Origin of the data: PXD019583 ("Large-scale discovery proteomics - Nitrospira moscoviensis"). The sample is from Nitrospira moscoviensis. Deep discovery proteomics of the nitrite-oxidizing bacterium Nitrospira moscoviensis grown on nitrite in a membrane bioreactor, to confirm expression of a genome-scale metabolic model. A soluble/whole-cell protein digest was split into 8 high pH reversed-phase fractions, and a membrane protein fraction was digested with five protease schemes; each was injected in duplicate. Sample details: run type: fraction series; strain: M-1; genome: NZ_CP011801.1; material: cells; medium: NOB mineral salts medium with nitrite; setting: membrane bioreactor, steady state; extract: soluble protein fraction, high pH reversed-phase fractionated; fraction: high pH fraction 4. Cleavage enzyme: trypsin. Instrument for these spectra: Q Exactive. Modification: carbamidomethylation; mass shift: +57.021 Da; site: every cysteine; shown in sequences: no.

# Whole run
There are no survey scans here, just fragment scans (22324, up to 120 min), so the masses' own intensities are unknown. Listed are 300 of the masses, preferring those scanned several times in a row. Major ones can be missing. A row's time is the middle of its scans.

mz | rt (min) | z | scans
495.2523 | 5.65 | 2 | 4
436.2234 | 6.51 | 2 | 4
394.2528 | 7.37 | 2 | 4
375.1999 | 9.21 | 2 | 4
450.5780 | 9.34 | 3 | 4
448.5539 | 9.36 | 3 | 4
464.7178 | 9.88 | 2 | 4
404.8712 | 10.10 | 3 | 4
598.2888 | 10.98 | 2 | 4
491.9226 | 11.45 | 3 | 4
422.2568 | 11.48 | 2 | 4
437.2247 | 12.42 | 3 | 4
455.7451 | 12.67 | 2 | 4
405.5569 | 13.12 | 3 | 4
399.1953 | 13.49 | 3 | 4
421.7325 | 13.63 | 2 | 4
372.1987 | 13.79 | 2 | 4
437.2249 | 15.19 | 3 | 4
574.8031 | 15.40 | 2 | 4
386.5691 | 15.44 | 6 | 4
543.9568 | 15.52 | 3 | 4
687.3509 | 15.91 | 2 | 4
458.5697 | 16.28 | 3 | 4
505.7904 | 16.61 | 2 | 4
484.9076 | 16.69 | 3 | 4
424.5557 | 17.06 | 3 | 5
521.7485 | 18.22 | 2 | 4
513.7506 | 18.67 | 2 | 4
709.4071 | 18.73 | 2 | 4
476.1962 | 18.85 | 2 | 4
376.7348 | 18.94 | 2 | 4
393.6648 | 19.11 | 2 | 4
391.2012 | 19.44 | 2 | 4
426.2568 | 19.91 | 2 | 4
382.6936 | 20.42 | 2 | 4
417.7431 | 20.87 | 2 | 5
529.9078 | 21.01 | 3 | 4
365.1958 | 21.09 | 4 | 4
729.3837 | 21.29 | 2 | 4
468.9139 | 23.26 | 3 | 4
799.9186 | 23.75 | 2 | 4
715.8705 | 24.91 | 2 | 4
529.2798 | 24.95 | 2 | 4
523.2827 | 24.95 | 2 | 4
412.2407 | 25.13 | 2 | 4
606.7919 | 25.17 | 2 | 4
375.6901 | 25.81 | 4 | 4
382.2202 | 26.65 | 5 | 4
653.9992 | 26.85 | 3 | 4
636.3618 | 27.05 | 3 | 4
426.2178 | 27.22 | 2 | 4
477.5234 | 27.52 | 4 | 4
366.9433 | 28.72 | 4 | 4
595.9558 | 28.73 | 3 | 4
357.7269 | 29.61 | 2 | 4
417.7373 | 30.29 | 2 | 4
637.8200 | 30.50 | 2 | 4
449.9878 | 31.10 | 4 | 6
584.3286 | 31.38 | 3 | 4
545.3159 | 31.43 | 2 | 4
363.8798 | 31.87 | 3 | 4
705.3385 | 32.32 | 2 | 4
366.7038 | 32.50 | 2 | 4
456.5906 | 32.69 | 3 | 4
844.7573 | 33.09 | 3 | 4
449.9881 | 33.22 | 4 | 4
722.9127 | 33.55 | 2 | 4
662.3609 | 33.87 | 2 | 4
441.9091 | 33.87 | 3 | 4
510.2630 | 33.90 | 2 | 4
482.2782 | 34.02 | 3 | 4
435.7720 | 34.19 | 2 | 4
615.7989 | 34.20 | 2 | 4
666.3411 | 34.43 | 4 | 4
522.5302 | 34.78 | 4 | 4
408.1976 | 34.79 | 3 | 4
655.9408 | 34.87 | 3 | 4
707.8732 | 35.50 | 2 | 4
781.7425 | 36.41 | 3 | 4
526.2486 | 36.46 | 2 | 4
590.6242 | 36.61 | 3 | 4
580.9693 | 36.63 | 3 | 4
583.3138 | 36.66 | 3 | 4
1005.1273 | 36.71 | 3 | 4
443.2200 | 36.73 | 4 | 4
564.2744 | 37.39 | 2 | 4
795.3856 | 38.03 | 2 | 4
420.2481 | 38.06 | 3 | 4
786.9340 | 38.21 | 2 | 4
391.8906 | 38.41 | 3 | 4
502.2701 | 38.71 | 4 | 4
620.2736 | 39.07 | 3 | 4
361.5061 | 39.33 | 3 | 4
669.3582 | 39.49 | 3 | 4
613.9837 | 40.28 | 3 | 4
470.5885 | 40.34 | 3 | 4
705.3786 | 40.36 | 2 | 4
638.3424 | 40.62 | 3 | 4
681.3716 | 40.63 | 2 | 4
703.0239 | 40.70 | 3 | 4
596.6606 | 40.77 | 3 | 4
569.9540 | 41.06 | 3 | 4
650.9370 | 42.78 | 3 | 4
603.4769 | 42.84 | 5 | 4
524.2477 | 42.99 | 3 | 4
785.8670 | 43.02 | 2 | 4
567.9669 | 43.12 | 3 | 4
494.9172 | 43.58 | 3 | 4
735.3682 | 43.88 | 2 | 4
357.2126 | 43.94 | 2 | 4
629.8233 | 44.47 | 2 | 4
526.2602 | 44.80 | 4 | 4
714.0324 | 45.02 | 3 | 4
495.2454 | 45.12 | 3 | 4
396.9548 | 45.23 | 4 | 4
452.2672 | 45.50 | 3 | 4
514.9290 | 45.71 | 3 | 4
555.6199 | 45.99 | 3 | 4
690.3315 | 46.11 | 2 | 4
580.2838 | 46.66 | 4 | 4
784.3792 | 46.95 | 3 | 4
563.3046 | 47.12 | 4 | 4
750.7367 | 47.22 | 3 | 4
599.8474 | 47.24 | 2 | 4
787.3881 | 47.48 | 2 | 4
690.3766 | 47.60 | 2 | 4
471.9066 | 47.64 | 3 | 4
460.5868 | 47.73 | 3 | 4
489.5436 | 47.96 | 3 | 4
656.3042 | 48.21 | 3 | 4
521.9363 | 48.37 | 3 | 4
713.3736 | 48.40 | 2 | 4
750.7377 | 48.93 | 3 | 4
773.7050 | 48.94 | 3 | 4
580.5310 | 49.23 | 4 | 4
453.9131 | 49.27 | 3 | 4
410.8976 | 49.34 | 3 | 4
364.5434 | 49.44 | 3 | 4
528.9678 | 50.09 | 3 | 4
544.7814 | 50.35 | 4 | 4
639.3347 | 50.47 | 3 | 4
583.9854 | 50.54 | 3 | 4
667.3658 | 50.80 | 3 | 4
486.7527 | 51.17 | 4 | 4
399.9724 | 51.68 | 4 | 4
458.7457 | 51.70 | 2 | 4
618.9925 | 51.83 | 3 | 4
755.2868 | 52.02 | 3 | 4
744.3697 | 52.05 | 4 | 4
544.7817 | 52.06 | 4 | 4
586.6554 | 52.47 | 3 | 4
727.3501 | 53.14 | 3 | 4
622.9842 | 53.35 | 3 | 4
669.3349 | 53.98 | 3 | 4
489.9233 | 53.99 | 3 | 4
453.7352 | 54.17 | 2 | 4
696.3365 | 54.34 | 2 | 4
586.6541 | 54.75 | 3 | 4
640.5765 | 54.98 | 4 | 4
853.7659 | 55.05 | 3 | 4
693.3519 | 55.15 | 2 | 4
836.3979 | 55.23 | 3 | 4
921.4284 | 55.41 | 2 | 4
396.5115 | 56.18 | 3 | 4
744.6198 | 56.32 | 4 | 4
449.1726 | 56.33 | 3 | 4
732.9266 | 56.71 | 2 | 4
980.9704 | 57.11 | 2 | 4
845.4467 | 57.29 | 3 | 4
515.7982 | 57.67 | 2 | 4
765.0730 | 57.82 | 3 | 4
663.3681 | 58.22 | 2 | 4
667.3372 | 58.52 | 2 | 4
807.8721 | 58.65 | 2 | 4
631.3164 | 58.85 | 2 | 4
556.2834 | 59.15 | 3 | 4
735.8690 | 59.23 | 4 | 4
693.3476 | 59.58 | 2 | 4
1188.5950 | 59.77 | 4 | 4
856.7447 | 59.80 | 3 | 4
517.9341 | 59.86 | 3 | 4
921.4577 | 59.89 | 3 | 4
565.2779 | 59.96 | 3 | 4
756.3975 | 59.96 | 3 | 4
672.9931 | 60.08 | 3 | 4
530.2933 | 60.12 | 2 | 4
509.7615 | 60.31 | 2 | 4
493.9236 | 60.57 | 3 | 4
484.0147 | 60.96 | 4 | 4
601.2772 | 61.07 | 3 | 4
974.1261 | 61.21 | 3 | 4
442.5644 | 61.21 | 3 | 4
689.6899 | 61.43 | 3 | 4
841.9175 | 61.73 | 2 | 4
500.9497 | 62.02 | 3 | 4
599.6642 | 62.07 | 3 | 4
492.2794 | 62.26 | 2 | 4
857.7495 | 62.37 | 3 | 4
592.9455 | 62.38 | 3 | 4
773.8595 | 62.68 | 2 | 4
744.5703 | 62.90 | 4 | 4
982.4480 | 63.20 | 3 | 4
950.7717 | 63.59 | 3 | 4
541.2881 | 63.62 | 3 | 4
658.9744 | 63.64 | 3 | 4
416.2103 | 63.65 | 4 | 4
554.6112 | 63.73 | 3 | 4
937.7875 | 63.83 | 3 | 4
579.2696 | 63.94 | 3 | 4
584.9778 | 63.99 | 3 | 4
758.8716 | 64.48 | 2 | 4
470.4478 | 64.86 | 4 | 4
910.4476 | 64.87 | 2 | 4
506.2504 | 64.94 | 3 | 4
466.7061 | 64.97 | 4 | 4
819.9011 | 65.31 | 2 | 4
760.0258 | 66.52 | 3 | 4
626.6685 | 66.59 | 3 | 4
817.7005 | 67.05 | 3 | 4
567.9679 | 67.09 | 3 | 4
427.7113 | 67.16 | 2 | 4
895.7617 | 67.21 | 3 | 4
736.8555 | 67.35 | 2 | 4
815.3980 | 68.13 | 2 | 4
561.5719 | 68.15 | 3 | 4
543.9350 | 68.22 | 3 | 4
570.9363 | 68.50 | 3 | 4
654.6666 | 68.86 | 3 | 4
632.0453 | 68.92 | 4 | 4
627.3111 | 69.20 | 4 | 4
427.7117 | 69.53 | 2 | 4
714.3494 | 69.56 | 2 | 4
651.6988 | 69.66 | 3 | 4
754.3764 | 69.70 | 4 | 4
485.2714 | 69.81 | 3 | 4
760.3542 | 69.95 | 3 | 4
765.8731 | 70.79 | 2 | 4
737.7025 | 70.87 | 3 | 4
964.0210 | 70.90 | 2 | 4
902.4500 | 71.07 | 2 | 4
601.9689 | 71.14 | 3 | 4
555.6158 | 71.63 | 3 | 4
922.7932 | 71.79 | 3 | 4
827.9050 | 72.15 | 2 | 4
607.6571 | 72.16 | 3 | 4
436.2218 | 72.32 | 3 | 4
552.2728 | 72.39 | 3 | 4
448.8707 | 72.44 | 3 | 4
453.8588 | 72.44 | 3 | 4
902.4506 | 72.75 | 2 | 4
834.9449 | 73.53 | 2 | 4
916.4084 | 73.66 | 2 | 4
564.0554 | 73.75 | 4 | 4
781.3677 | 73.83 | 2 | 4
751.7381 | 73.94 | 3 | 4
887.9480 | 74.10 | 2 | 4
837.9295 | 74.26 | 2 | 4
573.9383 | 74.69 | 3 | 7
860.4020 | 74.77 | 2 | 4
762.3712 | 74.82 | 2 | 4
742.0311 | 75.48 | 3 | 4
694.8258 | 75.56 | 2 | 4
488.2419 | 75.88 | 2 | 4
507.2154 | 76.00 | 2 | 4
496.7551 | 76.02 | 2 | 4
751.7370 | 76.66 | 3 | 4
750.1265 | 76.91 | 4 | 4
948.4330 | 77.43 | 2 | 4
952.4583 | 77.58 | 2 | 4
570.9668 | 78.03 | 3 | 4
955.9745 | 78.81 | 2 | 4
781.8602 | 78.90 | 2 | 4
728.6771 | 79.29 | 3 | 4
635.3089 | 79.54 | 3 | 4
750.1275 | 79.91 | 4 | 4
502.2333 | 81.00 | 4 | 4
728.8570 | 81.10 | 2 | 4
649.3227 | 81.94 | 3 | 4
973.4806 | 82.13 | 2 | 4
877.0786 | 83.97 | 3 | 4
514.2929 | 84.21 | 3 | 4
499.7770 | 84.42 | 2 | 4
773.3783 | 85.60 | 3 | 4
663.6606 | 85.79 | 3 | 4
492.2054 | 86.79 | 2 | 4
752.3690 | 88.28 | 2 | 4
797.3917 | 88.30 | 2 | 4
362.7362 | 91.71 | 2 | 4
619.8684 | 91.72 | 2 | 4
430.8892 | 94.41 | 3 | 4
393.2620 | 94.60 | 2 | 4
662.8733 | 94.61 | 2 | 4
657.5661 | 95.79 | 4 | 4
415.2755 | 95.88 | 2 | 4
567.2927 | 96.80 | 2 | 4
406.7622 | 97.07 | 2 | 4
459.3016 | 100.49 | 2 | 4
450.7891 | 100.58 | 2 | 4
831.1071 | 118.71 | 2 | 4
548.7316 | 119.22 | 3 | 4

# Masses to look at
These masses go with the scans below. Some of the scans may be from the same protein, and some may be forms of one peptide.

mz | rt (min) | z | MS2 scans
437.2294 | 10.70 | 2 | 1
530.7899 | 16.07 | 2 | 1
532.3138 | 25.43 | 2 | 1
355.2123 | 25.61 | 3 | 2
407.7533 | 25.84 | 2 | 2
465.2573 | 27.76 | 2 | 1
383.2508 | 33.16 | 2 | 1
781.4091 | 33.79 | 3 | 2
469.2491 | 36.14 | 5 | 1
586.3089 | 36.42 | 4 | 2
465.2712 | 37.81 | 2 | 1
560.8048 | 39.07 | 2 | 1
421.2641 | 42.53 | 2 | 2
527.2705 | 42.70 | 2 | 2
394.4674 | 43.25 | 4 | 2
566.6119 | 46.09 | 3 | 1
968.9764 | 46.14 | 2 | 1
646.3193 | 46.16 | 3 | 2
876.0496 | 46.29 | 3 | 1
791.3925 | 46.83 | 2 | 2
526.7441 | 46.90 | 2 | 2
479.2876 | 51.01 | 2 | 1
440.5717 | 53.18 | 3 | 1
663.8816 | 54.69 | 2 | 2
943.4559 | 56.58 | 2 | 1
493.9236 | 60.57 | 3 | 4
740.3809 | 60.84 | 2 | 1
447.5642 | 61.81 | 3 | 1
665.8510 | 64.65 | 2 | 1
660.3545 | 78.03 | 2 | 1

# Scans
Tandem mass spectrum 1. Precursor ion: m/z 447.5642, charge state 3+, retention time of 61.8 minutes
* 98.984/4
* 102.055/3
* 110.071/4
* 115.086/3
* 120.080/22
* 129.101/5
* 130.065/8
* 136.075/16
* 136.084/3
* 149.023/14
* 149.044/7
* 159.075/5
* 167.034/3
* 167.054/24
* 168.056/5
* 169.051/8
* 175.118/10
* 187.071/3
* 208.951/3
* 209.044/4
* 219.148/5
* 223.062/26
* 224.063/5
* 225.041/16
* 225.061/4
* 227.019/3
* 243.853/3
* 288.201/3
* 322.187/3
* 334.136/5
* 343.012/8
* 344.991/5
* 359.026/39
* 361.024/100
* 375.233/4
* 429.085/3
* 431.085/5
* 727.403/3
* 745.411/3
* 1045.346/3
Best match: ADFVYPSSVSIR
Assignment confidence: near certain, 99%
Alternative assignments: none found
Protein: Acetolactate synthase (ilvI, A0A0K2G8J7)
Peak assignments: imm(F) at 120.08, imm(Y) at 136.08, a2 at 159.08, y1 at 175.12, b2 at 187.07, y2 at 288.20, b3 at 334.14, y3 at 375.23, y7-H2O at 727.40, y7 at 745.41

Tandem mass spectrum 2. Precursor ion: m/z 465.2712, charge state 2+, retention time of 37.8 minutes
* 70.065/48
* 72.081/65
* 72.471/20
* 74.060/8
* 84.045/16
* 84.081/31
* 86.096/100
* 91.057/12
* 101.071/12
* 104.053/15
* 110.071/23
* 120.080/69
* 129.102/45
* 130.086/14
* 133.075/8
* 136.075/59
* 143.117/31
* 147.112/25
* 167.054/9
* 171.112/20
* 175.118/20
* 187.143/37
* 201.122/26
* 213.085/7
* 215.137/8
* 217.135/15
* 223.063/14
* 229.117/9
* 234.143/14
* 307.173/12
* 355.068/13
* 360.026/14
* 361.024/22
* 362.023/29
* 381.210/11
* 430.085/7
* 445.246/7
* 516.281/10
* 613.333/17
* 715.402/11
Best match: TILQAVER
Assignment confidence: toss-up, 40%
Alternative assignments: none found
Protein: Histidinol dehydrogenase (hisD, A0A0K2G8J1), if the peptide is right
Peak assignments: imm(V) at 72.08, a1 at 74.06, imm(E-H2O) at 84.05, imm(L/I) at 86.10, imm(Q) at 101.07, y1 at 175.12, a2 at 187.14, b2 at 215.14, y6 at 715.40

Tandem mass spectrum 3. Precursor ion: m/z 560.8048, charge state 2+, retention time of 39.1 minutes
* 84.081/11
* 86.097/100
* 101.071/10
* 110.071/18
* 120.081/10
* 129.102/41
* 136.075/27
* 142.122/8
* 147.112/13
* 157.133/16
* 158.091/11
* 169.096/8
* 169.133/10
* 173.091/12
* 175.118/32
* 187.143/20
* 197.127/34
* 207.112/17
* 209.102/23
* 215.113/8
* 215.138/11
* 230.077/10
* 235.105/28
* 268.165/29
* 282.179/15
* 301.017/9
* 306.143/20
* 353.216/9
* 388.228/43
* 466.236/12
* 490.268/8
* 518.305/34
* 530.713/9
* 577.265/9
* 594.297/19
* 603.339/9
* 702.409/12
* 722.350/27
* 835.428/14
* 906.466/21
Best match: LTALQQYAGR
Assignment confidence: near certain, 99%
Alternative assignments: none found
Protein: DNA polymerase III subunit delta' (holB, A0A0K2GFV6)
Peak assignments: imm(L/I) at 86.10, imm(Q) at 101.07, imm(Y) at 136.08, y1-NH3 at 158.09, int. TA at 173.09, y1 at 175.12, a2 at 187.14, b2-H2O at 197.13, int. YA-CO at 207.11, y2-NH3 at 215.11, b2 at 215.14, int. YA at 235.11, b3-H2O at 268.17, y4 at 466.24, y5-NH3 at 577.27, y5 at 594.30, y6 at 722.35, y7 at 835.43, y8 at 906.47

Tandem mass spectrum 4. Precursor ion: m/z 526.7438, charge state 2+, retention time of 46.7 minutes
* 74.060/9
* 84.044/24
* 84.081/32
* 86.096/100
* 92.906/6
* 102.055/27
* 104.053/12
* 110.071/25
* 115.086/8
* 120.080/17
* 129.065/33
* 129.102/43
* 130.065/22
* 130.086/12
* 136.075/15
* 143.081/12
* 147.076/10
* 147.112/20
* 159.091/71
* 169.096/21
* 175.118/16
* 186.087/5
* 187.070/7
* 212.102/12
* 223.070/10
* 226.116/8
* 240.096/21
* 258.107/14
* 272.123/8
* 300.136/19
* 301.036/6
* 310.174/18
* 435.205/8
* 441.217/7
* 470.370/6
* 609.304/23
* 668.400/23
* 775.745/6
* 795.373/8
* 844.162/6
Best match: EQWPAMYK
Assignment confidence: near certain, 99%
Alternative assignments: none found
Protein: Appr-1-p processing enzyme family protein (NITMOv2_0033, A0A0K2G7B8)
Peak assignments: imm(E-H2O) at 84.04, imm(K-NH3) at 84.08, a1 at 102.06, imm(M) at 104.05, y1-H2O at 129.10, y1-NH3 at 130.09, imm(Y) at 136.08, y1 at 147.11, imm(W) at 159.09, b2-H2O at 240.10, b2 at 258.11, int. PAM at 300.14, y2 at 310.17, y3 at 441.22, y5 at 609.30

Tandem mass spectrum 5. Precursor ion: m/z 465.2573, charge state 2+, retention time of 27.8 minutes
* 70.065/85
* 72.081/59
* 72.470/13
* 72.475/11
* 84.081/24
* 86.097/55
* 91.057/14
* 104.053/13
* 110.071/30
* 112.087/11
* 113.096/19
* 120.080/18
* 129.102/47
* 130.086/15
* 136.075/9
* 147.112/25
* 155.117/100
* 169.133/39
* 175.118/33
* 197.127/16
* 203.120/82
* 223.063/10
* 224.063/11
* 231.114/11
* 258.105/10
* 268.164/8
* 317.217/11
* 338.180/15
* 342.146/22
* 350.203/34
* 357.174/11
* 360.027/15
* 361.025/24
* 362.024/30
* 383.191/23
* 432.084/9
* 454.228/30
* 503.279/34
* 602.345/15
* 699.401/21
Best match: VMPVADAVK
Assignment confidence: near certain, 99%
Alternative assignments: none found
Protein: Ketol-acid reductoisomerase (NADP(+)) (ilvC, A0A0K2G8M2)
Peak assignments: imm(P) at 70.07, imm(V) at 72.08, imm(K-NH3) at 84.08, imm(M) at 104.05, y1-H2O at 129.10, y1-NH3 at 130.09, y1 at 147.11, a2 at 203.12, b2 at 231.11, int. ADA at 258.11, int. PVA at 268.16, y3 at 317.22, y7++ at 350.20, int. VADA at 357.17, int. PVAD at 383.19, int. PVADA at 454.23, y5 at 503.28, y6 at 602.35, y7 at 699.40

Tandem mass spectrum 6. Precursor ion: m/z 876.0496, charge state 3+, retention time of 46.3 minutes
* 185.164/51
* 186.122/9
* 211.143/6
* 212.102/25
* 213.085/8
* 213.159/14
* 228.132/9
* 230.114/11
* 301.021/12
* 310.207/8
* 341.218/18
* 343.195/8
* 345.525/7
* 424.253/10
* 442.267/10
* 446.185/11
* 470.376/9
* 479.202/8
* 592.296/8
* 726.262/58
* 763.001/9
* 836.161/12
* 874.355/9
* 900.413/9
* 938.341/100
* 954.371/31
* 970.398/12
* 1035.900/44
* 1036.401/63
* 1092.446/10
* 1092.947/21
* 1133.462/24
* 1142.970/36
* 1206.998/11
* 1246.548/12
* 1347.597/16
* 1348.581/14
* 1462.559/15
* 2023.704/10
Best match: LVQTLYCERPPASGDPDSCGSCR isolated at M+1
Assignment confidence: very likely, 90%
Alternative assignments: none found
Protein: DNA polymerase III subunit delta' (holB, A0A0K2GFV6)
Peak assignments: a2 at 185.16, int. QT-H2O at 212.10, int. DP at 213.09, b2 at 213.16, int. VQ at 228.13, int. QT at 230.11, b3 at 341.22, int. QTL at 343.20, b4-H2O at 424.25, b4 at 442.27, y4 at 479.20, y6 at 726.26, y16++ at 874.36, y8 at 938.34, y17++ at 954.37, y18++ at 1035.90, y18++ M+1 at 1036.40, y19++ at 1092.45, y19++ M+1 at 1092.95, y20++ at 1142.97, y21++ at 1207.00, y14 at 1462.56

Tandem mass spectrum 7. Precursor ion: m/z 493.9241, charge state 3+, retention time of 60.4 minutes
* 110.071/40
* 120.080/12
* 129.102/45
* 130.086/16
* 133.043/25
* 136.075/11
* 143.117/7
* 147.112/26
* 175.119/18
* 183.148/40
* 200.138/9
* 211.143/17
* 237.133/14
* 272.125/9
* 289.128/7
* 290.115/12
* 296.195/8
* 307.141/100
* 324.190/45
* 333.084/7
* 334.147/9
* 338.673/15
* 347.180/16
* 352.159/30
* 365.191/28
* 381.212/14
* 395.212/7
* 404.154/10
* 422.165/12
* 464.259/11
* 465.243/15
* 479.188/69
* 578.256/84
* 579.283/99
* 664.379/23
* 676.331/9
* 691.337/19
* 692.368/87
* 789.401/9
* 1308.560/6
Best match: NIHVDIPIVGDCK
Assignment confidence: near certain, 99%
Alternative assignments: none found
Protein: Acetolactate synthase (ilvI, A0A0K2G8J7)
Peak assignments: imm(H) at 110.07, y1-H2O at 129.10, y1-NH3 at 130.09, imm(C(cam)) at 133.04, y1 at 147.11, int. IP-CO at 183.15, a2 at 200.14, int. IP at 211.14, int. HV at 237.13, y2-NH3 at 290.12, y2 at 307.14, int. GDC at 333.08, b3-H2O at 347.18, int. HVD at 352.16, b3 at 365.19, b7++ at 395.21, y3-H2O at 404.15, y3 at 422.17, b4 at 464.26, int. IHVD at 465.24, y4 at 479.19, y5 at 578.26, b5 at 579.28, y6 at 691.34, b6 at 692.37

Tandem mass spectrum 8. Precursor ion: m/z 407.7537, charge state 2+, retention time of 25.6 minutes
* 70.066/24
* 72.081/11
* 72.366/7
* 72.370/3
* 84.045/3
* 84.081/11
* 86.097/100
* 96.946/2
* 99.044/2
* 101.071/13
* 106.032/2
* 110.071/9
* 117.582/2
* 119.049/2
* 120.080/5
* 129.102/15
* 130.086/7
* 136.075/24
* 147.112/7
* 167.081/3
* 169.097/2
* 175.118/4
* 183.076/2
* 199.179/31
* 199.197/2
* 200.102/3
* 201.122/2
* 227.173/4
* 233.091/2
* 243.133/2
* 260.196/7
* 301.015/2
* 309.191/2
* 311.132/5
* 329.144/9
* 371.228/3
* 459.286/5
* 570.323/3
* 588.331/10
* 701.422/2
Best match: LIEAQLK
Assignment confidence: near certain, 99%
Alternative assignments: none found
Protein: Histidinol dehydrogenase (hisD, A0A0K2G8J1)
Peak assignments: imm(E-H2O) at 84.05, imm(K-NH3) at 84.08, imm(L/I) at 86.10, imm(Q) at 101.07, y1-H2O at 129.10, y1-NH3 at 130.09, y1 at 147.11, a2 at 199.18, int. AQ at 200.10, b2 at 227.17, int. IE at 243.13, y2 at 260.20, int. EAQ-H2O at 311.13, int. EAQ at 329.14, y3-NH3 at 371.23, y4 at 459.29, y5-H2O at 570.32, y5 at 588.33, y6 at 701.42

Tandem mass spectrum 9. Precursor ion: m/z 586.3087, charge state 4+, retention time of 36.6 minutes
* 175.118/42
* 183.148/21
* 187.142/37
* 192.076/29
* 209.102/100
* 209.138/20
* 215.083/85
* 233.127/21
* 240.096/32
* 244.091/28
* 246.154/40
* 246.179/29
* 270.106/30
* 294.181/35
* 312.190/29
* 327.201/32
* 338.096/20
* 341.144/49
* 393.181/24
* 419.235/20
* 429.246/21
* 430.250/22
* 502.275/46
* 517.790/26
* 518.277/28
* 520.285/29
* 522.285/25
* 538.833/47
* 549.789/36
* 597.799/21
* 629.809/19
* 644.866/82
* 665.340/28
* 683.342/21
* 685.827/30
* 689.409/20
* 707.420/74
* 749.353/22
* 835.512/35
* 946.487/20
Best match: AHPLTYQQDPDGAIKPQHVVK
Assignment confidence: very likely, 90%
Alternative assignments: none found
Protein: Acetolactate synthase (ilvI, A0A0K2G8J7)
Peak assignments: b2 at 209.10, int. DGA at 244.09, y2 at 246.18, int. PDG at 270.11, int. PLT-H2O at 294.18, int. PLT at 312.19, int. QDP at 341.14, b4 at 419.24, y12+++ at 430.25, b5-H2O at 502.28, b5 at 520.29, y10++ at 538.83, y12++ at 644.87, b6-H2O at 665.34, b6 at 683.34, y6 at 707.42, y7 at 835.51

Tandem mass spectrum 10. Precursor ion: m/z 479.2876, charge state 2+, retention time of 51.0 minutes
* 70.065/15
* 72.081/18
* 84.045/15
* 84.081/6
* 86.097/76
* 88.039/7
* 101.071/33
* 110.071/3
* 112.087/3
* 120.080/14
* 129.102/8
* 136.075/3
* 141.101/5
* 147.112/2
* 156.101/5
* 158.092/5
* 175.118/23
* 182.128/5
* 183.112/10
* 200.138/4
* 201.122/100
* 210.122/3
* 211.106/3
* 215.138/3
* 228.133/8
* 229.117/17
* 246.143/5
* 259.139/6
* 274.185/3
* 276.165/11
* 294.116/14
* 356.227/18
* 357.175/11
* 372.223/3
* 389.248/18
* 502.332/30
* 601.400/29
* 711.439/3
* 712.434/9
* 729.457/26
Best match: DIQVILTR
Assignment confidence: near certain, 99%
Alternative assignments: none found
Protein: Acetolactate synthase (ilvI, A0A0K2G8J7)
Peak assignments: imm(V) at 72.08, imm(Q-NH3) at 84.05, imm(L/I) at 86.10, a1 at 88.04, imm(Q) at 101.07, imm(R-NH3) at 112.09, y1-NH3 at 158.09, y1 at 175.12, int. QV-CO at 200.14, a2 at 201.12, b2-H2O at 211.11, int. LT at 215.14, int. QV at 228.13, b2 at 229.12, y2-NH3 at 259.14, y2 at 276.17, y6-H2O++ at 356.23, b3 at 357.18, y3-NH3 at 372.22, y3 at 389.25, y4 at 502.33, y5 at 601.40, y6-NH3 at 712.43, y6 at 729.46

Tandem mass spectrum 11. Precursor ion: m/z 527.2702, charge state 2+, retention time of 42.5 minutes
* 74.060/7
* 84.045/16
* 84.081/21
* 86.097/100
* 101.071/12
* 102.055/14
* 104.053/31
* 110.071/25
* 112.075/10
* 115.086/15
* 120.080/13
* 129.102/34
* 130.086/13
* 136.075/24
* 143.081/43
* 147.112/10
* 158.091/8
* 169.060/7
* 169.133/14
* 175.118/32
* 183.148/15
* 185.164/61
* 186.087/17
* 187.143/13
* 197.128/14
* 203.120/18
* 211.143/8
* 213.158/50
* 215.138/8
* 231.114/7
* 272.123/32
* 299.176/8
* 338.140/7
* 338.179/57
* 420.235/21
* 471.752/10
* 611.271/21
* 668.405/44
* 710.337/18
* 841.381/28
Best match: VLMVTGDYR
Assignment confidence: near certain, 99%
Alternative assignments: none found
Protein: 3-deoxy-manno-octulosonate cytidylyltransferase (kdsB, A0A0K2GFS3)
Peak assignments: imm(T) at 74.06, imm(L/I) at 86.10, imm(M) at 104.05, imm(Y) at 136.08, y1-NH3 at 158.09, y1 at 175.12, a2 at 185.16, int. MV-CO at 203.12, b2 at 213.16, int. MV at 231.11, y2 at 338.18, y5 at 611.27, y6 at 710.34, y7 at 841.38

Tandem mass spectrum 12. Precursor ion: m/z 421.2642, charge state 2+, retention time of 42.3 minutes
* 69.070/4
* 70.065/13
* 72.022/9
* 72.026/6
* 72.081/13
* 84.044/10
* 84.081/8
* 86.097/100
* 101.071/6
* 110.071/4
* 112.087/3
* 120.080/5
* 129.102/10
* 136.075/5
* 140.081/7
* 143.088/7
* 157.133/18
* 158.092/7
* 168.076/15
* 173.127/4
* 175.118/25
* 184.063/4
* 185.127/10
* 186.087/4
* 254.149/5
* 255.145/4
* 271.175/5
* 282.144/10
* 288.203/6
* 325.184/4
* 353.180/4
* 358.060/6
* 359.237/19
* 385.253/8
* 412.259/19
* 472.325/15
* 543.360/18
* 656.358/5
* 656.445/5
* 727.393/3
Best match: QGLALALR
Assignment confidence: near certain, 99%
Alternative assignments: none found
Protein: Appr-1-p processing enzyme family protein (NITMOv2_0033, A0A0K2G7B8)
Peak assignments: imm(Q-NH3) at 84.04, imm(L/I) at 86.10, a1 at 101.07, imm(R-NH3) at 112.09, int. LA-CO at 157.13, a2 at 158.09, b2-H2O at 168.08, y1 at 175.12, int. LA at 185.13, b2 at 186.09, a3 at 271.18, b3-NH3 at 282.14, y2 at 288.20, b4-NH3 at 353.18, y3 at 359.24, precursor-H2O++ at 412.26, y4 at 472.33, y5 at 543.36, y6 at 656.45

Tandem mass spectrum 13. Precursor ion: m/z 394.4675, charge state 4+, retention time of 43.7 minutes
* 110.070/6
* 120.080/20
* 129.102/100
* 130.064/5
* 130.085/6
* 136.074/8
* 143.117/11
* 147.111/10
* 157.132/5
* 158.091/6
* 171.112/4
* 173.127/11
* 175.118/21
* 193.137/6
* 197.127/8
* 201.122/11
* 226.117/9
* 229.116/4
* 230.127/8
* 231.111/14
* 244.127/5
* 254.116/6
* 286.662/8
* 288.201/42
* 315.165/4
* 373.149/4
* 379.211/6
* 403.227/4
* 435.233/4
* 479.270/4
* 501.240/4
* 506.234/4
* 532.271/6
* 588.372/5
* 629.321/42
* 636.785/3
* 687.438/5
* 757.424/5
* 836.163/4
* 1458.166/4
Best match: QFDKVSLKPEDLR
Assignment confidence: near certain, 99%
Alternative assignments: none found
Protein: Histidinol dehydrogenase (hisD, A0A0K2G8J1)
Peak assignments: imm(F) at 120.08, y1-NH3 at 158.09, y1 at 175.12, y2 at 288.20, y5++ at 315.17, b3-H2O at 373.15, y6++ at 379.21, y3 at 403.23, y8++ at 479.27, b4-H2O at 501.24, y4 at 532.27, y5 at 629.32, y6 at 757.42

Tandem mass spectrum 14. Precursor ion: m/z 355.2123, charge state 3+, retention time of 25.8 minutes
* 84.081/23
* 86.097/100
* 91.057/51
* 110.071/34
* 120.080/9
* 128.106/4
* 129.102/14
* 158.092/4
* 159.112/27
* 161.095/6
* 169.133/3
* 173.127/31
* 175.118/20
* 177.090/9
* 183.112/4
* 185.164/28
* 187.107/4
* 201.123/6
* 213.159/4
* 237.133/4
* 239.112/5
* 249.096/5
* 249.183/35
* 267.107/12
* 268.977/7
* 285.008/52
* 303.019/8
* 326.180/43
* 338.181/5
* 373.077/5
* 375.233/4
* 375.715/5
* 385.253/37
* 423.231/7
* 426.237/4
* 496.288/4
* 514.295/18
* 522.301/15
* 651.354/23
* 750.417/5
Best match: LVTVHEPIR
Assignment confidence: near certain, 99%
Alternative assignments: none found
Protein: Urease subunit gamma (ureA, A0A0K2G9N5)
Peak assignments: imm(L/I) at 86.10, imm(H) at 110.07, y1-NH3 at 158.09, int. VT-CO at 173.13, y1 at 175.12, int. VT-H2O at 183.11, a2 at 185.16, int. VT at 201.12, b2 at 213.16, int. VH at 237.13, int. HE-CO at 239.11, int. HE-H2O at 249.10, int. HE at 267.11, y5++ at 326.18, int. TVH at 338.18, y6++ at 375.72, y3 at 385.25, y7++ at 426.24, y4-H2O at 496.29, y4 at 514.30, y5 at 651.35, y6 at 750.42

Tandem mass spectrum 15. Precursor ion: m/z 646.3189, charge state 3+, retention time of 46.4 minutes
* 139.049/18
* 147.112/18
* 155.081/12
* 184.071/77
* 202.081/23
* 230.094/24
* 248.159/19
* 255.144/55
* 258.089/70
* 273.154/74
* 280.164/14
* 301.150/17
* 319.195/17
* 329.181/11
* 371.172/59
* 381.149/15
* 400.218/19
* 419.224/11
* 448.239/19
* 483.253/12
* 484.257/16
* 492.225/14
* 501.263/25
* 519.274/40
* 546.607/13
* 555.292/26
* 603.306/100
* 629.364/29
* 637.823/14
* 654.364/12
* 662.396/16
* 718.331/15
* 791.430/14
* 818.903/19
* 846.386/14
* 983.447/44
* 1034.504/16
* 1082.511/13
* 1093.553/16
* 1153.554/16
Best match: GSGVPCLLAVHQDPSGNTK
Assignment confidence: near certain, 99%
Alternative assignments: none found
Protein: Ketol-acid reductoisomerase (NADP(+)) (ilvC, A0A0K2G8M2)
Peak assignments: y1 at 147.11, b3-H2O at 184.07, b3 at 202.08, y2 at 248.16, a4 at 273.15, b4 at 301.15, int. PCL at 371.17, int. HQD at 381.15, y4 at 419.22, int. PCLL at 484.26, y9++ at 492.23, int. PCLLA at 555.29, y6 at 603.31, int. PCLLAV at 654.36, y7 at 718.33, y15++ at 818.90, y8 at 846.39, y9 at 983.45, y10 at 1082.51, y11 at 1153.55

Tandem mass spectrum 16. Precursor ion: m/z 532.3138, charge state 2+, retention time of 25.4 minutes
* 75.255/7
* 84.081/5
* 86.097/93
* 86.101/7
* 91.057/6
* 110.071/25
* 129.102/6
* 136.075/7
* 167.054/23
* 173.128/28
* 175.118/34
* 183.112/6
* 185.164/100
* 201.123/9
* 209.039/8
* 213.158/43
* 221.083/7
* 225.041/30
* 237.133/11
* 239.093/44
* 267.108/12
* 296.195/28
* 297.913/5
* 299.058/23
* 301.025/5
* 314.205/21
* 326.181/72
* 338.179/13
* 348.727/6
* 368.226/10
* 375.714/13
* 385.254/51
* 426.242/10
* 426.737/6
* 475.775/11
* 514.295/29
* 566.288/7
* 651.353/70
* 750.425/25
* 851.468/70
The same neutral mass as scan 14, at another charge and at about the same time. Shared peaks include scan 14's y1, y3, y4, y5, y5++, y6, y6++ and y7++.
Best match: LVTVHEPIR
Assignment confidence: near certain, 99%
Alternative assignments: none found
Protein: Urease subunit gamma (ureA, A0A0K2G9N5)
Peak assignments: imm(L/I) at 86.10, imm(H) at 110.07, int. VT-CO at 173.13, y1 at 175.12, int. VT-H2O at 183.11, a2 at 185.16, int. VT at 201.12, b2 at 213.16, int. VH at 237.13, int. HE at 267.11, b3-H2O at 296.20, b3 at 314.21, y5++ at 326.18, int. TVH at 338.18, y3-NH3 at 368.23, y6++ at 375.71, y3 at 385.25, y7++ at 426.24, y8++ at 475.78, y4 at 514.30, y5 at 651.35, y6 at 750.43, y7 at 851.47

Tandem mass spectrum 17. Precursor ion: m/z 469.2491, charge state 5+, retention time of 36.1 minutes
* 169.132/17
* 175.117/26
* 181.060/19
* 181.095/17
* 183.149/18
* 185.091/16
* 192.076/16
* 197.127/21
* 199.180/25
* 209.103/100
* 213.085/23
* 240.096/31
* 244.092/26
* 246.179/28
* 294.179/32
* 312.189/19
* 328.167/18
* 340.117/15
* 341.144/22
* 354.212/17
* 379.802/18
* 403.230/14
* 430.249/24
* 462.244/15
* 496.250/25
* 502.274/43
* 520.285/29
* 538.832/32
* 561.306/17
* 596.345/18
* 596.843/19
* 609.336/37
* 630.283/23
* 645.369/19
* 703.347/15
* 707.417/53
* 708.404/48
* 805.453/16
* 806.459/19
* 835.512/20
Same neutral mass as scan 9, at another charge and at about the same time. Shared peaks include scan 9's b2, b5, y2, y6, y7, y10++ and y12+++.
Best match: AHPLTYQQDPDGAIKPQHVVK
Assignment confidence: very likely, 90%
Alternative assignments: none found
Protein: Acetolactate synthase (ilvI, A0A0K2G8J7)
Peak assignments: b2 at 209.10, int. DGA at 244.09, y2 at 246.18, int. PLT-H2O at 294.18, int. PLT at 312.19, int. QDP at 341.14, y6++ at 354.21, y12+++ at 430.25, int. PQHV at 462.24, b5-H2O at 502.27, b5 at 520.29, y10++ at 538.83, y11++ at 596.35, y11++ M+1 at 596.84, y6 at 707.42, y7 at 835.51
Further peaks fit a co-eluting peptide: MPVIYASR (2+, m/z 468.75): y1 at 175.12, b3 at 328.17, y4 at 496.25, y5 at 609.34, y6 at 708.40, y7 at 805.45

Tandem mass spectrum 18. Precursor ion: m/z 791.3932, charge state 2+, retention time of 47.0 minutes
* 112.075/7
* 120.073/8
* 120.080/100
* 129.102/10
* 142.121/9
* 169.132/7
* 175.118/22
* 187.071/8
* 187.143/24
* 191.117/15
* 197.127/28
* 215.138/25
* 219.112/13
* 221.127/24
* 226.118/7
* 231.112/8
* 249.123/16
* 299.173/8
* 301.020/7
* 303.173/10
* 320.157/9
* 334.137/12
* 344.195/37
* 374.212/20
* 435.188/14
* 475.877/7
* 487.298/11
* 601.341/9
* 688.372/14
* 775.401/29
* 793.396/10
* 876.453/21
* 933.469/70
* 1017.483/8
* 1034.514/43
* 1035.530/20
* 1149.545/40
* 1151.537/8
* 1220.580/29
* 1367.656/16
Best match: ITFADTGTSSNIAQR
Assignment confidence: near certain, 99%
Alternative assignments: none found
Protein: Glucose-1-phosphate cytidylyltransferase (rfbF, A0A0K2GFR5)
Peak assignments: imm(F) at 120.08, y1 at 175.12, int. AD at 187.07, a2 at 187.14, int. FA-CO at 191.12, b2-H2O at 197.13, b2 at 215.14, int. FA at 219.11, int. TF-CO at 221.13, int. TF-H2O at 231.11, int. TF at 249.12, y2 at 303.17, int. TFA at 320.16, int. FAD at 334.14, b3-H2O at 344.20, y3 at 374.21, int. TFAD at 435.19, y4 at 487.30, y5 at 601.34, y6 at 688.37, y7 at 775.40, y8 at 876.45, y9 at 933.47, y10-NH3 at 1017.48, y10 at 1034.51, y11 at 1149.55, y12 at 1220.58, y13 at 1367.66

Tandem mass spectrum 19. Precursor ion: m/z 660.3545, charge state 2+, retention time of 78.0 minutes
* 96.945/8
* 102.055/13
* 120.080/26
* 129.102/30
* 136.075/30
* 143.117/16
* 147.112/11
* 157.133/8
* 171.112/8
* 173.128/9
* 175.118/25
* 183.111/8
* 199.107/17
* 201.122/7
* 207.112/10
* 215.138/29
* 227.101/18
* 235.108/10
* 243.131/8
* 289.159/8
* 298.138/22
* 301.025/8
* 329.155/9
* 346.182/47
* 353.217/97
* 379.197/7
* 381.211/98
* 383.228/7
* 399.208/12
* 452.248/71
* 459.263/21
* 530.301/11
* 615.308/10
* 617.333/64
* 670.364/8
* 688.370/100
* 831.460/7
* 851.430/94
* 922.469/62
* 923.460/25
Best match: QVGLAYASAIGGGR
Assignment confidence: near certain, 99%
Alternative assignments: none found
Protein: Ketol-acid reductoisomerase (NADP(+)) (ilvC, A0A0K2G8M2)
Peak assignments: imm(Y) at 136.08, int. GL-CO at 143.12, int. GL at 171.11, y1 at 175.12, int. AY-CO at 207.11, int. AY at 235.11, y3 at 289.16, y4-NH3 at 329.16, y4 at 346.18, b4-NH3 at 381.21, b5-NH3 at 452.25, y5 at 459.26, y6 at 530.30, b6-NH3 at 615.31, y7 at 617.33, y8-H2O at 670.36, y8 at 688.37, y9 at 851.43, y10 at 922.47

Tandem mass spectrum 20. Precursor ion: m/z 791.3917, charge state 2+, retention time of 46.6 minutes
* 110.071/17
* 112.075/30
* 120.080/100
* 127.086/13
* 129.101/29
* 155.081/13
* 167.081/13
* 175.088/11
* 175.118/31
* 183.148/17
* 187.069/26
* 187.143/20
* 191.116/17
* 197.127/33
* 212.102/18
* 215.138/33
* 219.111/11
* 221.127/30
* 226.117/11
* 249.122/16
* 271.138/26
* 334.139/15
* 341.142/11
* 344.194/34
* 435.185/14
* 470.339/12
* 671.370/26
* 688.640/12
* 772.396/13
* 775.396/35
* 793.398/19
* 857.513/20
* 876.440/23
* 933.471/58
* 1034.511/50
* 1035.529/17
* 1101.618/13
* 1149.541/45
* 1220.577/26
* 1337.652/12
Same precursor as scan 18 and at about the same time. The peaks in common include scan 18's b2, y1, y7, y8, y9, y10, y11 and y12.
Best match: ITFADTGTSSNIAQR
Assignment confidence: near certain, 99%
Alternative assignments: none found
Protein: Glucose-1-phosphate cytidylyltransferase (rfbF, A0A0K2GFR5)
Peak assignments: imm(F) at 120.08, y1 at 175.12, int. AD at 187.07, a2 at 187.14, int. FA-CO at 191.12, b2-H2O at 197.13, b2 at 215.14, int. FA at 219.11, int. TF-CO at 221.13, int. TF at 249.12, int. FAD at 334.14, b3-H2O at 344.19, int. TFAD at 435.19, y7 at 775.40, y8 at 876.44, y9 at 933.47, y10 at 1034.51, y11 at 1149.54, y12 at 1220.58

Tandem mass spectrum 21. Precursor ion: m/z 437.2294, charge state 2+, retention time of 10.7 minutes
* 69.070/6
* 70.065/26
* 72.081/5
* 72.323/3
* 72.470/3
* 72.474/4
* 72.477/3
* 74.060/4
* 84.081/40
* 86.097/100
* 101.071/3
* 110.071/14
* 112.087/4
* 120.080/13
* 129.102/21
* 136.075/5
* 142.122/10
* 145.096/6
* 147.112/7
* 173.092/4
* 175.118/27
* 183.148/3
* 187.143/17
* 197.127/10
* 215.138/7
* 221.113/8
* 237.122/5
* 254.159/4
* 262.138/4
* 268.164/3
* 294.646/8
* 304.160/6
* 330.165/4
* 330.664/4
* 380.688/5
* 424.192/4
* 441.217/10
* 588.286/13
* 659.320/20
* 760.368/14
Best match: ITAFHER
Assignment confidence: near certain, 99%
Alternative assignments: none found
Protein: Histidinol dehydrogenase (hisD, A0A0K2G8J1)
Peak assignments: imm(T) at 74.06, imm(L/I) at 86.10, imm(H) at 110.07, imm(R-NH3) at 112.09, imm(F) at 120.08, int. TA-CO at 145.10, int. TA at 173.09, y1 at 175.12, a2 at 187.14, b2-H2O at 197.13, b2 at 215.14, b3-H2O at 268.16, y4++ at 294.65, y2 at 304.16, y5++ at 330.17, y6++ at 380.69, y3-NH3 at 424.19, y3 at 441.22, y4 at 588.29, y5 at 659.32, y6 at 760.37

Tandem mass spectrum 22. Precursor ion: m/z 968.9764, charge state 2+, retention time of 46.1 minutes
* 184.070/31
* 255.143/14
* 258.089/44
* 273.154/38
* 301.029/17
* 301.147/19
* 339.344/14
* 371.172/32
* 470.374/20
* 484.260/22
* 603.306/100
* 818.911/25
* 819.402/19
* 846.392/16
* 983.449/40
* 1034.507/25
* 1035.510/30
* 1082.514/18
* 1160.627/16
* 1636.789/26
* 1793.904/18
Same neutral mass as scan 15, at another charge and at about the same time. Recurring here: scan 15's b4, y6, y8, y9, y10 and y15++.
Best match: GSGVPCLLAVHQDPSGNTK
Assignment confidence: very likely, 90%
Alternative assignments: none found
Protein: Ketol-acid reductoisomerase (NADP(+)) (ilvC, A0A0K2G8M2)
Peak assignments: b3-H2O at 184.07, int. PC at 258.09, a4 at 273.15, b4 at 301.15, int. PCL at 371.17, int. PCLL at 484.26, y6 at 603.31, y15++ at 818.91, y8 at 846.39, y9 at 983.45, y10 at 1082.51, y15 at 1636.79

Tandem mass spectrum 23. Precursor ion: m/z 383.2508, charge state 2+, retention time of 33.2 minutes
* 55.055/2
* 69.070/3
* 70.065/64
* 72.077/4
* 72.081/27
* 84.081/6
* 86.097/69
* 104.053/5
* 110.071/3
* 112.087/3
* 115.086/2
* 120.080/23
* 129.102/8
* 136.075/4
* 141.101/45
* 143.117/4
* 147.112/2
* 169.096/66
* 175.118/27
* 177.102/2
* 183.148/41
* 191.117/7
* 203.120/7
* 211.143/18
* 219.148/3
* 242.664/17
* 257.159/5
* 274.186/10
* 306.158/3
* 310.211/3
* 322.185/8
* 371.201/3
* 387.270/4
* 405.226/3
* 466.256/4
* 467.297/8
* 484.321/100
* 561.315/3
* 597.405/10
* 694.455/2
Best match: APIPLVR
Assignment confidence: near certain, 99%
Alternative assignments: none found
Protein: 3-deoxy-manno-octulosonate cytidylyltransferase (kdsB, A0A0K2GFS3)
Peak assignments: imm(P) at 70.07, imm(V) at 72.08, imm(L/I) at 86.10, imm(R-NH3) at 112.09, a2 at 141.10, b2 at 169.10, y1 at 175.12, int. PI-CO at 183.15, int. PI at 211.14, y4++ at 242.66, y2-NH3 at 257.16, y2 at 274.19, int. PLV at 310.21, y3 at 387.27, y4-NH3 at 467.30, y4 at 484.32, y5 at 597.41, y6 at 694.46

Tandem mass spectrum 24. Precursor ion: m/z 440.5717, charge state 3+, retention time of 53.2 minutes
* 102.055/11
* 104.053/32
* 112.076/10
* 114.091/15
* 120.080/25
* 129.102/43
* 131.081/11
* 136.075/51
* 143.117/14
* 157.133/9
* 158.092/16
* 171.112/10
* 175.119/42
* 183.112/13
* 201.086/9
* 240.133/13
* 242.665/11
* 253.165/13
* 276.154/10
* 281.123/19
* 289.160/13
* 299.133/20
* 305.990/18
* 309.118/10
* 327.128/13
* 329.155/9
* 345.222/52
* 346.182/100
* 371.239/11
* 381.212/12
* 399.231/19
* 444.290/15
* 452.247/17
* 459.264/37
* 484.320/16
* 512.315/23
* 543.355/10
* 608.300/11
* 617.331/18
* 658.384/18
The same neutral mass as scan 19, at another charge, but 25 min earlier. Recurring here: scan 19's y1, y3, y4, y5 and y7.
Best match: QVGLAYASAIGGGR
Assignment confidence: very likely, 90%
Alternative assignments: none found
Protein: Ketol-acid reductoisomerase (NADP(+)) (ilvC, A0A0K2G8M2)
Peak assignments: imm(Y) at 136.08, y1-NH3 at 158.09, y1 at 175.12, y3 at 289.16, y4-NH3 at 329.16, y4 at 346.18, b4-NH3 at 381.21, b5-NH3 at 452.25, y5 at 459.26, y7 at 617.33
Further peaks fit a co-eluting peptide: IRELMAEEKDVVGLR (4+, m/z 440.24): y3 at 345.22, b3 at 399.23, y4 at 444.29, b4 at 512.32, y5 at 543.36, y6 at 658.38

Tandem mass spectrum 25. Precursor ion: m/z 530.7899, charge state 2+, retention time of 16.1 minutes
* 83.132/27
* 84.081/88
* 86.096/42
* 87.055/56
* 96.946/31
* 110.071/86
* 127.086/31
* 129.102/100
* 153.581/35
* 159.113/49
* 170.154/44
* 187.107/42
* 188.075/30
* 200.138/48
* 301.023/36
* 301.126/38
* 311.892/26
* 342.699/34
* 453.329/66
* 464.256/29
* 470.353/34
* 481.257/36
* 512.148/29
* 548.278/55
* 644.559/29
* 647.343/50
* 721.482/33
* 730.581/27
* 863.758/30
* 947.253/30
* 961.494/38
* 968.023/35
Best match: VSNIVHYTK
Assignment confidence: near certain, 99%
Alternative assignments: none found
Protein: Histidinol dehydrogenase (hisD, A0A0K2G8J1)
Peak assignments: imm(K-NH3) at 84.08, imm(L/I) at 86.10, imm(N) at 87.06, imm(H) at 110.07, y1-H2O at 129.10, a2 at 159.11, b2 at 187.11, int. NIVH at 464.26, y8++ at 481.26, y4 at 548.28, y5 at 647.34, y8 at 961.49

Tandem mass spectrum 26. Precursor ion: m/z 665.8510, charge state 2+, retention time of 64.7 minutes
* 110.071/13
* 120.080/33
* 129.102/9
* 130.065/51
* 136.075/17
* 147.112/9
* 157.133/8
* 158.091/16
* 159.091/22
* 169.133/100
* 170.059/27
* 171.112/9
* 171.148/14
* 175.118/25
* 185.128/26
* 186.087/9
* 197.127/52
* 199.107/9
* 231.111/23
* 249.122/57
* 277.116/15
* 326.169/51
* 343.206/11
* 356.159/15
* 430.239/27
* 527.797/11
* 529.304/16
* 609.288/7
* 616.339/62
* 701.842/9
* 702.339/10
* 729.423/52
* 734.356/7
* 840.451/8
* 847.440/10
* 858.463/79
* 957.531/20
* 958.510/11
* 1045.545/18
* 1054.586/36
Best match: EFPVELSVSPAR
Assignment confidence: near certain, 99%
Alternative assignments: none found
Protein: histidine kinase (NITMOv2_4074, A0A0K2GHM6)
Peak assignments: imm(F) at 120.08, y1-NH3 at 158.09, int. PV-CO at 169.13, y1 at 175.12, int. PV at 197.13, a2 at 249.12, b2 at 277.12, int. PVE at 326.17, y3 at 343.21, b3-H2O at 356.16, y4 at 430.24, y10++ at 527.80, y5 at 529.30, y6 at 616.34, y7 at 729.42, y8-H2O at 840.45, y8 at 858.46, y9 at 957.53, y10 at 1054.59

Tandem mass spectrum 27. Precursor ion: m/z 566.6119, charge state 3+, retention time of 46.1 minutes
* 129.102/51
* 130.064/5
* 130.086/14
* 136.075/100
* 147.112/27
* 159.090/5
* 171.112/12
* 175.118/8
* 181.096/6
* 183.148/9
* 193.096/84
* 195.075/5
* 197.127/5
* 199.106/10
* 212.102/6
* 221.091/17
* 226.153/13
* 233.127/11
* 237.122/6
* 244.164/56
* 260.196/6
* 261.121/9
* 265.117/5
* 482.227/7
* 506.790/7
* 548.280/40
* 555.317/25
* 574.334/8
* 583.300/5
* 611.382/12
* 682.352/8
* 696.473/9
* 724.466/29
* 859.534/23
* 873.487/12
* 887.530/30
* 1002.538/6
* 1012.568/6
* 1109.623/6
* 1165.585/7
Best match: GYNPTYEGNKWQIK
Assignment confidence: near certain, 99%
Alternative assignments: none found
Protein: Acetolactate synthase (ilvI, A0A0K2G8J7)
Peak assignments: y1-H2O at 129.10, y1-NH3 at 130.09, imm(Y) at 136.08, y1 at 147.11, imm(W) at 159.09, int. PT-CO at 171.11, int. PT-H2O at 181.10, a2 at 193.10, int. PT at 199.11, int. NP at 212.10, b2 at 221.09, int. TY-CO at 237.12, y2 at 260.20, int. TY at 265.12, y4 at 574.33, y9++ at 583.30, y11++ at 682.35, y7 at 873.49, y8 at 1002.54, y9 at 1165.59

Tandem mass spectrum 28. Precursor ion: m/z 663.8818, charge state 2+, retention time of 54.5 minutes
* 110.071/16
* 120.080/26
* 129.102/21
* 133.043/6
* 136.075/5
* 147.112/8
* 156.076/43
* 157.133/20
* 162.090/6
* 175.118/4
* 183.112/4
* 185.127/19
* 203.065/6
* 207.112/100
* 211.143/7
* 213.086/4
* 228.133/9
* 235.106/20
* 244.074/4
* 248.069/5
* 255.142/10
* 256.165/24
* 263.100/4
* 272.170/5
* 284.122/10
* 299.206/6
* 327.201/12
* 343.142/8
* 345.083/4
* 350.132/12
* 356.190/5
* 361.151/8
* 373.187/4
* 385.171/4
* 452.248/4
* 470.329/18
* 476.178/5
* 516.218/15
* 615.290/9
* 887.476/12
Best match: AIAAISQSDPLIK
Assignment confidence: near certain, 99%
Alternative assignments: none found
Protein: Uncharacterized protein (NITMOv2_2378, A0A0K2GCW5)
Peak assignments: y1-H2O at 129.10, y1 at 147.11, a2 at 157.13, b2 at 185.13, b3 at 256.17, a4 at 299.21, b4 at 327.20, y4 at 470.33, y8 at 887.48

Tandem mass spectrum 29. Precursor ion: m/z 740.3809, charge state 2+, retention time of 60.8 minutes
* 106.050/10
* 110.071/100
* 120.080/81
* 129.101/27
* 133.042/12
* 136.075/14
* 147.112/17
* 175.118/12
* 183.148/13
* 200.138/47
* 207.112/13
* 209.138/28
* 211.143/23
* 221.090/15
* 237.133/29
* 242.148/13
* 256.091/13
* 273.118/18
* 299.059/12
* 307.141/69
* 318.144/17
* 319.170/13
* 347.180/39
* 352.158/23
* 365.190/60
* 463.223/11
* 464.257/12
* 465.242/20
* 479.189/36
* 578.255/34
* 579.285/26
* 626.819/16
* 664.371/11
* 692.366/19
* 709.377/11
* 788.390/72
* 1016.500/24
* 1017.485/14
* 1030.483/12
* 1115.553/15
The same neutral mass as scan 7, at another charge and at about the same time. The peaks in common include scan 7's b3, b4, b5, b6, y1, y2, y4 and y5.
Best match: NIHVDIPIVGDCK
Assignment confidence: near certain, 99%
Alternative assignments: none found
Protein: Acetolactate synthase (ilvI, A0A0K2G8J7)
Peak assignments: imm(H) at 110.07, y1-H2O at 129.10, imm(C(cam)) at 133.04, y1 at 147.11, int. IP-CO at 183.15, a2 at 200.14, int. HV-CO at 209.14, int. IP at 211.14, int. HV at 237.13, y2 at 307.14, b3-H2O at 347.18, int. HVD at 352.16, b3 at 365.19, b4 at 464.26, int. IHVD at 465.24, y4 at 479.19, y5 at 578.26, b5 at 579.29, y11++ at 626.82, a6 at 664.37, b6 at 692.37, y7 at 788.39, y9 at 1016.50

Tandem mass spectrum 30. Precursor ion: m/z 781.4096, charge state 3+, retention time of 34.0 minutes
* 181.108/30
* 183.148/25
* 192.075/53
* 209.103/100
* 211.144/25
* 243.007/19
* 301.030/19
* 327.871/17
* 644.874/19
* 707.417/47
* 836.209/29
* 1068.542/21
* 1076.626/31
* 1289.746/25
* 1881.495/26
The same neutral mass as scan 9, at another charge, but 3 min earlier. The peaks in common include scan 9's b2, y6 and y12++.
Best match: AHPLTYQQDPDGAIKPQHVVK
Assignment confidence: toss-up, 60%
Alternative assignments: none found
Protein: Acetolactate synthase (ilvI, A0A0K2G8J7), if the peptide is right
Peak assignments: a2 at 181.11, int. PL-CO at 183.15, b2 at 209.10, int. PL at 211.14, y12++ at 644.87, y6 at 707.42

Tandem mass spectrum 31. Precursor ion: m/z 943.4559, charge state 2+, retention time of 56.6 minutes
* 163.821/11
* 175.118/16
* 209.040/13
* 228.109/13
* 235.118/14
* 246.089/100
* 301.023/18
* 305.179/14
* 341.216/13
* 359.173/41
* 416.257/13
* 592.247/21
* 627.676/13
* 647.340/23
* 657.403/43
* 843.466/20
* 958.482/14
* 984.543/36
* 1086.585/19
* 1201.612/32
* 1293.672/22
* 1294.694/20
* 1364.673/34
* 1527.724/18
Best match: MNIYYDKDADIQQIR
Assignment confidence: near certain, 99%
Alternative assignments: none found
Protein: Ketol-acid reductoisomerase (NADP(+)) (ilvC, A0A0K2G8M2)
Peak assignments: y1 at 175.12, b2 at 246.09, b3 at 359.17, y3 at 416.26, y5 at 657.40, y7 at 843.47, y8 at 958.48, y9 at 1086.59, y10 at 1201.61, y11 at 1364.67, y12 at 1527.72

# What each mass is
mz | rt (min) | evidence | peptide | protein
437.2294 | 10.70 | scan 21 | ITAFHER | hisD
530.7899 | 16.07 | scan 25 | VSNIVHYTK | hisD
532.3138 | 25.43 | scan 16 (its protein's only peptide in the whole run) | LVTVHEPIR | ureA (rests on one peptide)
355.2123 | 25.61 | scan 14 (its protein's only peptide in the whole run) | LVTVHEPIR | ureA (rests on one peptide)
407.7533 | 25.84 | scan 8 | LIEAQLK | hisD
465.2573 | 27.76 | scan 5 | VMPVADAVK | ilvC
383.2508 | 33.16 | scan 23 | APIPLVR | kdsB
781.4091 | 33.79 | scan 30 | AHPLTYQQDPDGAIKPQHVVK (uncertain) | ilvI, if the peptide is right
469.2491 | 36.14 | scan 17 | AHPLTYQQDPDGAIKPQHVVK | ilvI
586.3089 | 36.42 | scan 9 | AHPLTYQQDPDGAIKPQHVVK | ilvI
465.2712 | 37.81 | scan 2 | TILQAVER (only a guess) | hisD, if the peptide is right
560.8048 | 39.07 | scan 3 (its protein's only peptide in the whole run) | LTALQQYAGR | holB (rests on one peptide)
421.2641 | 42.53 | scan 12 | QGLALALR | Appr-1-p processing enzyme family protein (A0A0K2G7B8)
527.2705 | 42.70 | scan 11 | VLMVTGDYR | kdsB
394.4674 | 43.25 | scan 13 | QFDKVSLKPEDLR | hisD
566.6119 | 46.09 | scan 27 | GYNPTYEGNKWQIK | ilvI
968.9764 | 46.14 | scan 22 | GSGVPCLLAVHQDPSGNTK | ilvC
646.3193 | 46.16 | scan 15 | GSGVPCLLAVHQDPSGNTK | ilvC
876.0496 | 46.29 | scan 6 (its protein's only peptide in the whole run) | LVQTLYCERPPASGDPDSCGSCR isolated at M+1 | holB (rests on one peptide)
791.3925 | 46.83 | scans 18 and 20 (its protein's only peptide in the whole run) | ITFADTGTSSNIAQR | rfbF (rests on one peptide)
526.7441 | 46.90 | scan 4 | EQWPAMYK | Appr-1-p processing enzyme family protein (A0A0K2G7B8)
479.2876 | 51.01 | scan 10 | DIQVILTR | ilvI
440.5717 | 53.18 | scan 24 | QVGLAYASAIGGGR | ilvC
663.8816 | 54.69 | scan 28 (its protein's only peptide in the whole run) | AIAAISQSDPLIK | Uncharacterized protein (A0A0K2GCW5) (rests on one peptide)
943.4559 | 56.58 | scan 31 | MNIYYDKDADIQQIR | ilvC
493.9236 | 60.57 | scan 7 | NIHVDIPIVGDCK | ilvI
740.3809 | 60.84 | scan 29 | NIHVDIPIVGDCK | ilvI
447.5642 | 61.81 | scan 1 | ADFVYPSSVSIR | ilvI
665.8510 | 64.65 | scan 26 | EFPVELSVSPAR | histidine kinase (A0A0K2GHM6)
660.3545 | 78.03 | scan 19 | QVGLAYASAIGGGR | ilvC

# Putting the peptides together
- Scans 1, 7, 9, 10, 17, 27 and 29: 5 peptides of Acetolactate synthase (ilvI, A0A0K2G8J7). These scans cover residues 41-48, 169-194, 310-322 and 357-377 of its 591 residues. Scan 30 may belong here too.
- Scans 3 and 6: 2 peptides of DNA polymerase III subunit delta' (holB, A0A0K2GFV6). These scans cover residues 68-90 and 305-314 of its 364 residues.
- Scans 4 and 12: 2 peptides of Appr-1-p processing enzyme family protein (NITMOv2_0033, A0A0K2G7B8). These scans cover residues 29-44 of its 161 residues.
- Scans 5, 15, 19, 22, 24 and 31: 4 peptides of Ketol-acid reductoisomerase (NADP(+)) (ilvC, A0A0K2G8M2). These scans cover residues 1-15, 62-70 and 142-174 of its 337 residues.
- Scans 8, 13, 21 and 25: 4 peptides of Histidinol dehydrogenase (hisD, A0A0K2G8J1). These scans cover residues 54-66, 94-100, 282-288 and 388-396 of its 427 residues. Scan 2 may belong here too.
- Scans 11 and 23: 2 peptides of 3-deoxy-manno-octulosonate cytidylyltransferase (kdsB, A0A0K2GFS3). These scans cover residues 71-79 and 161-167 of its 266 residues.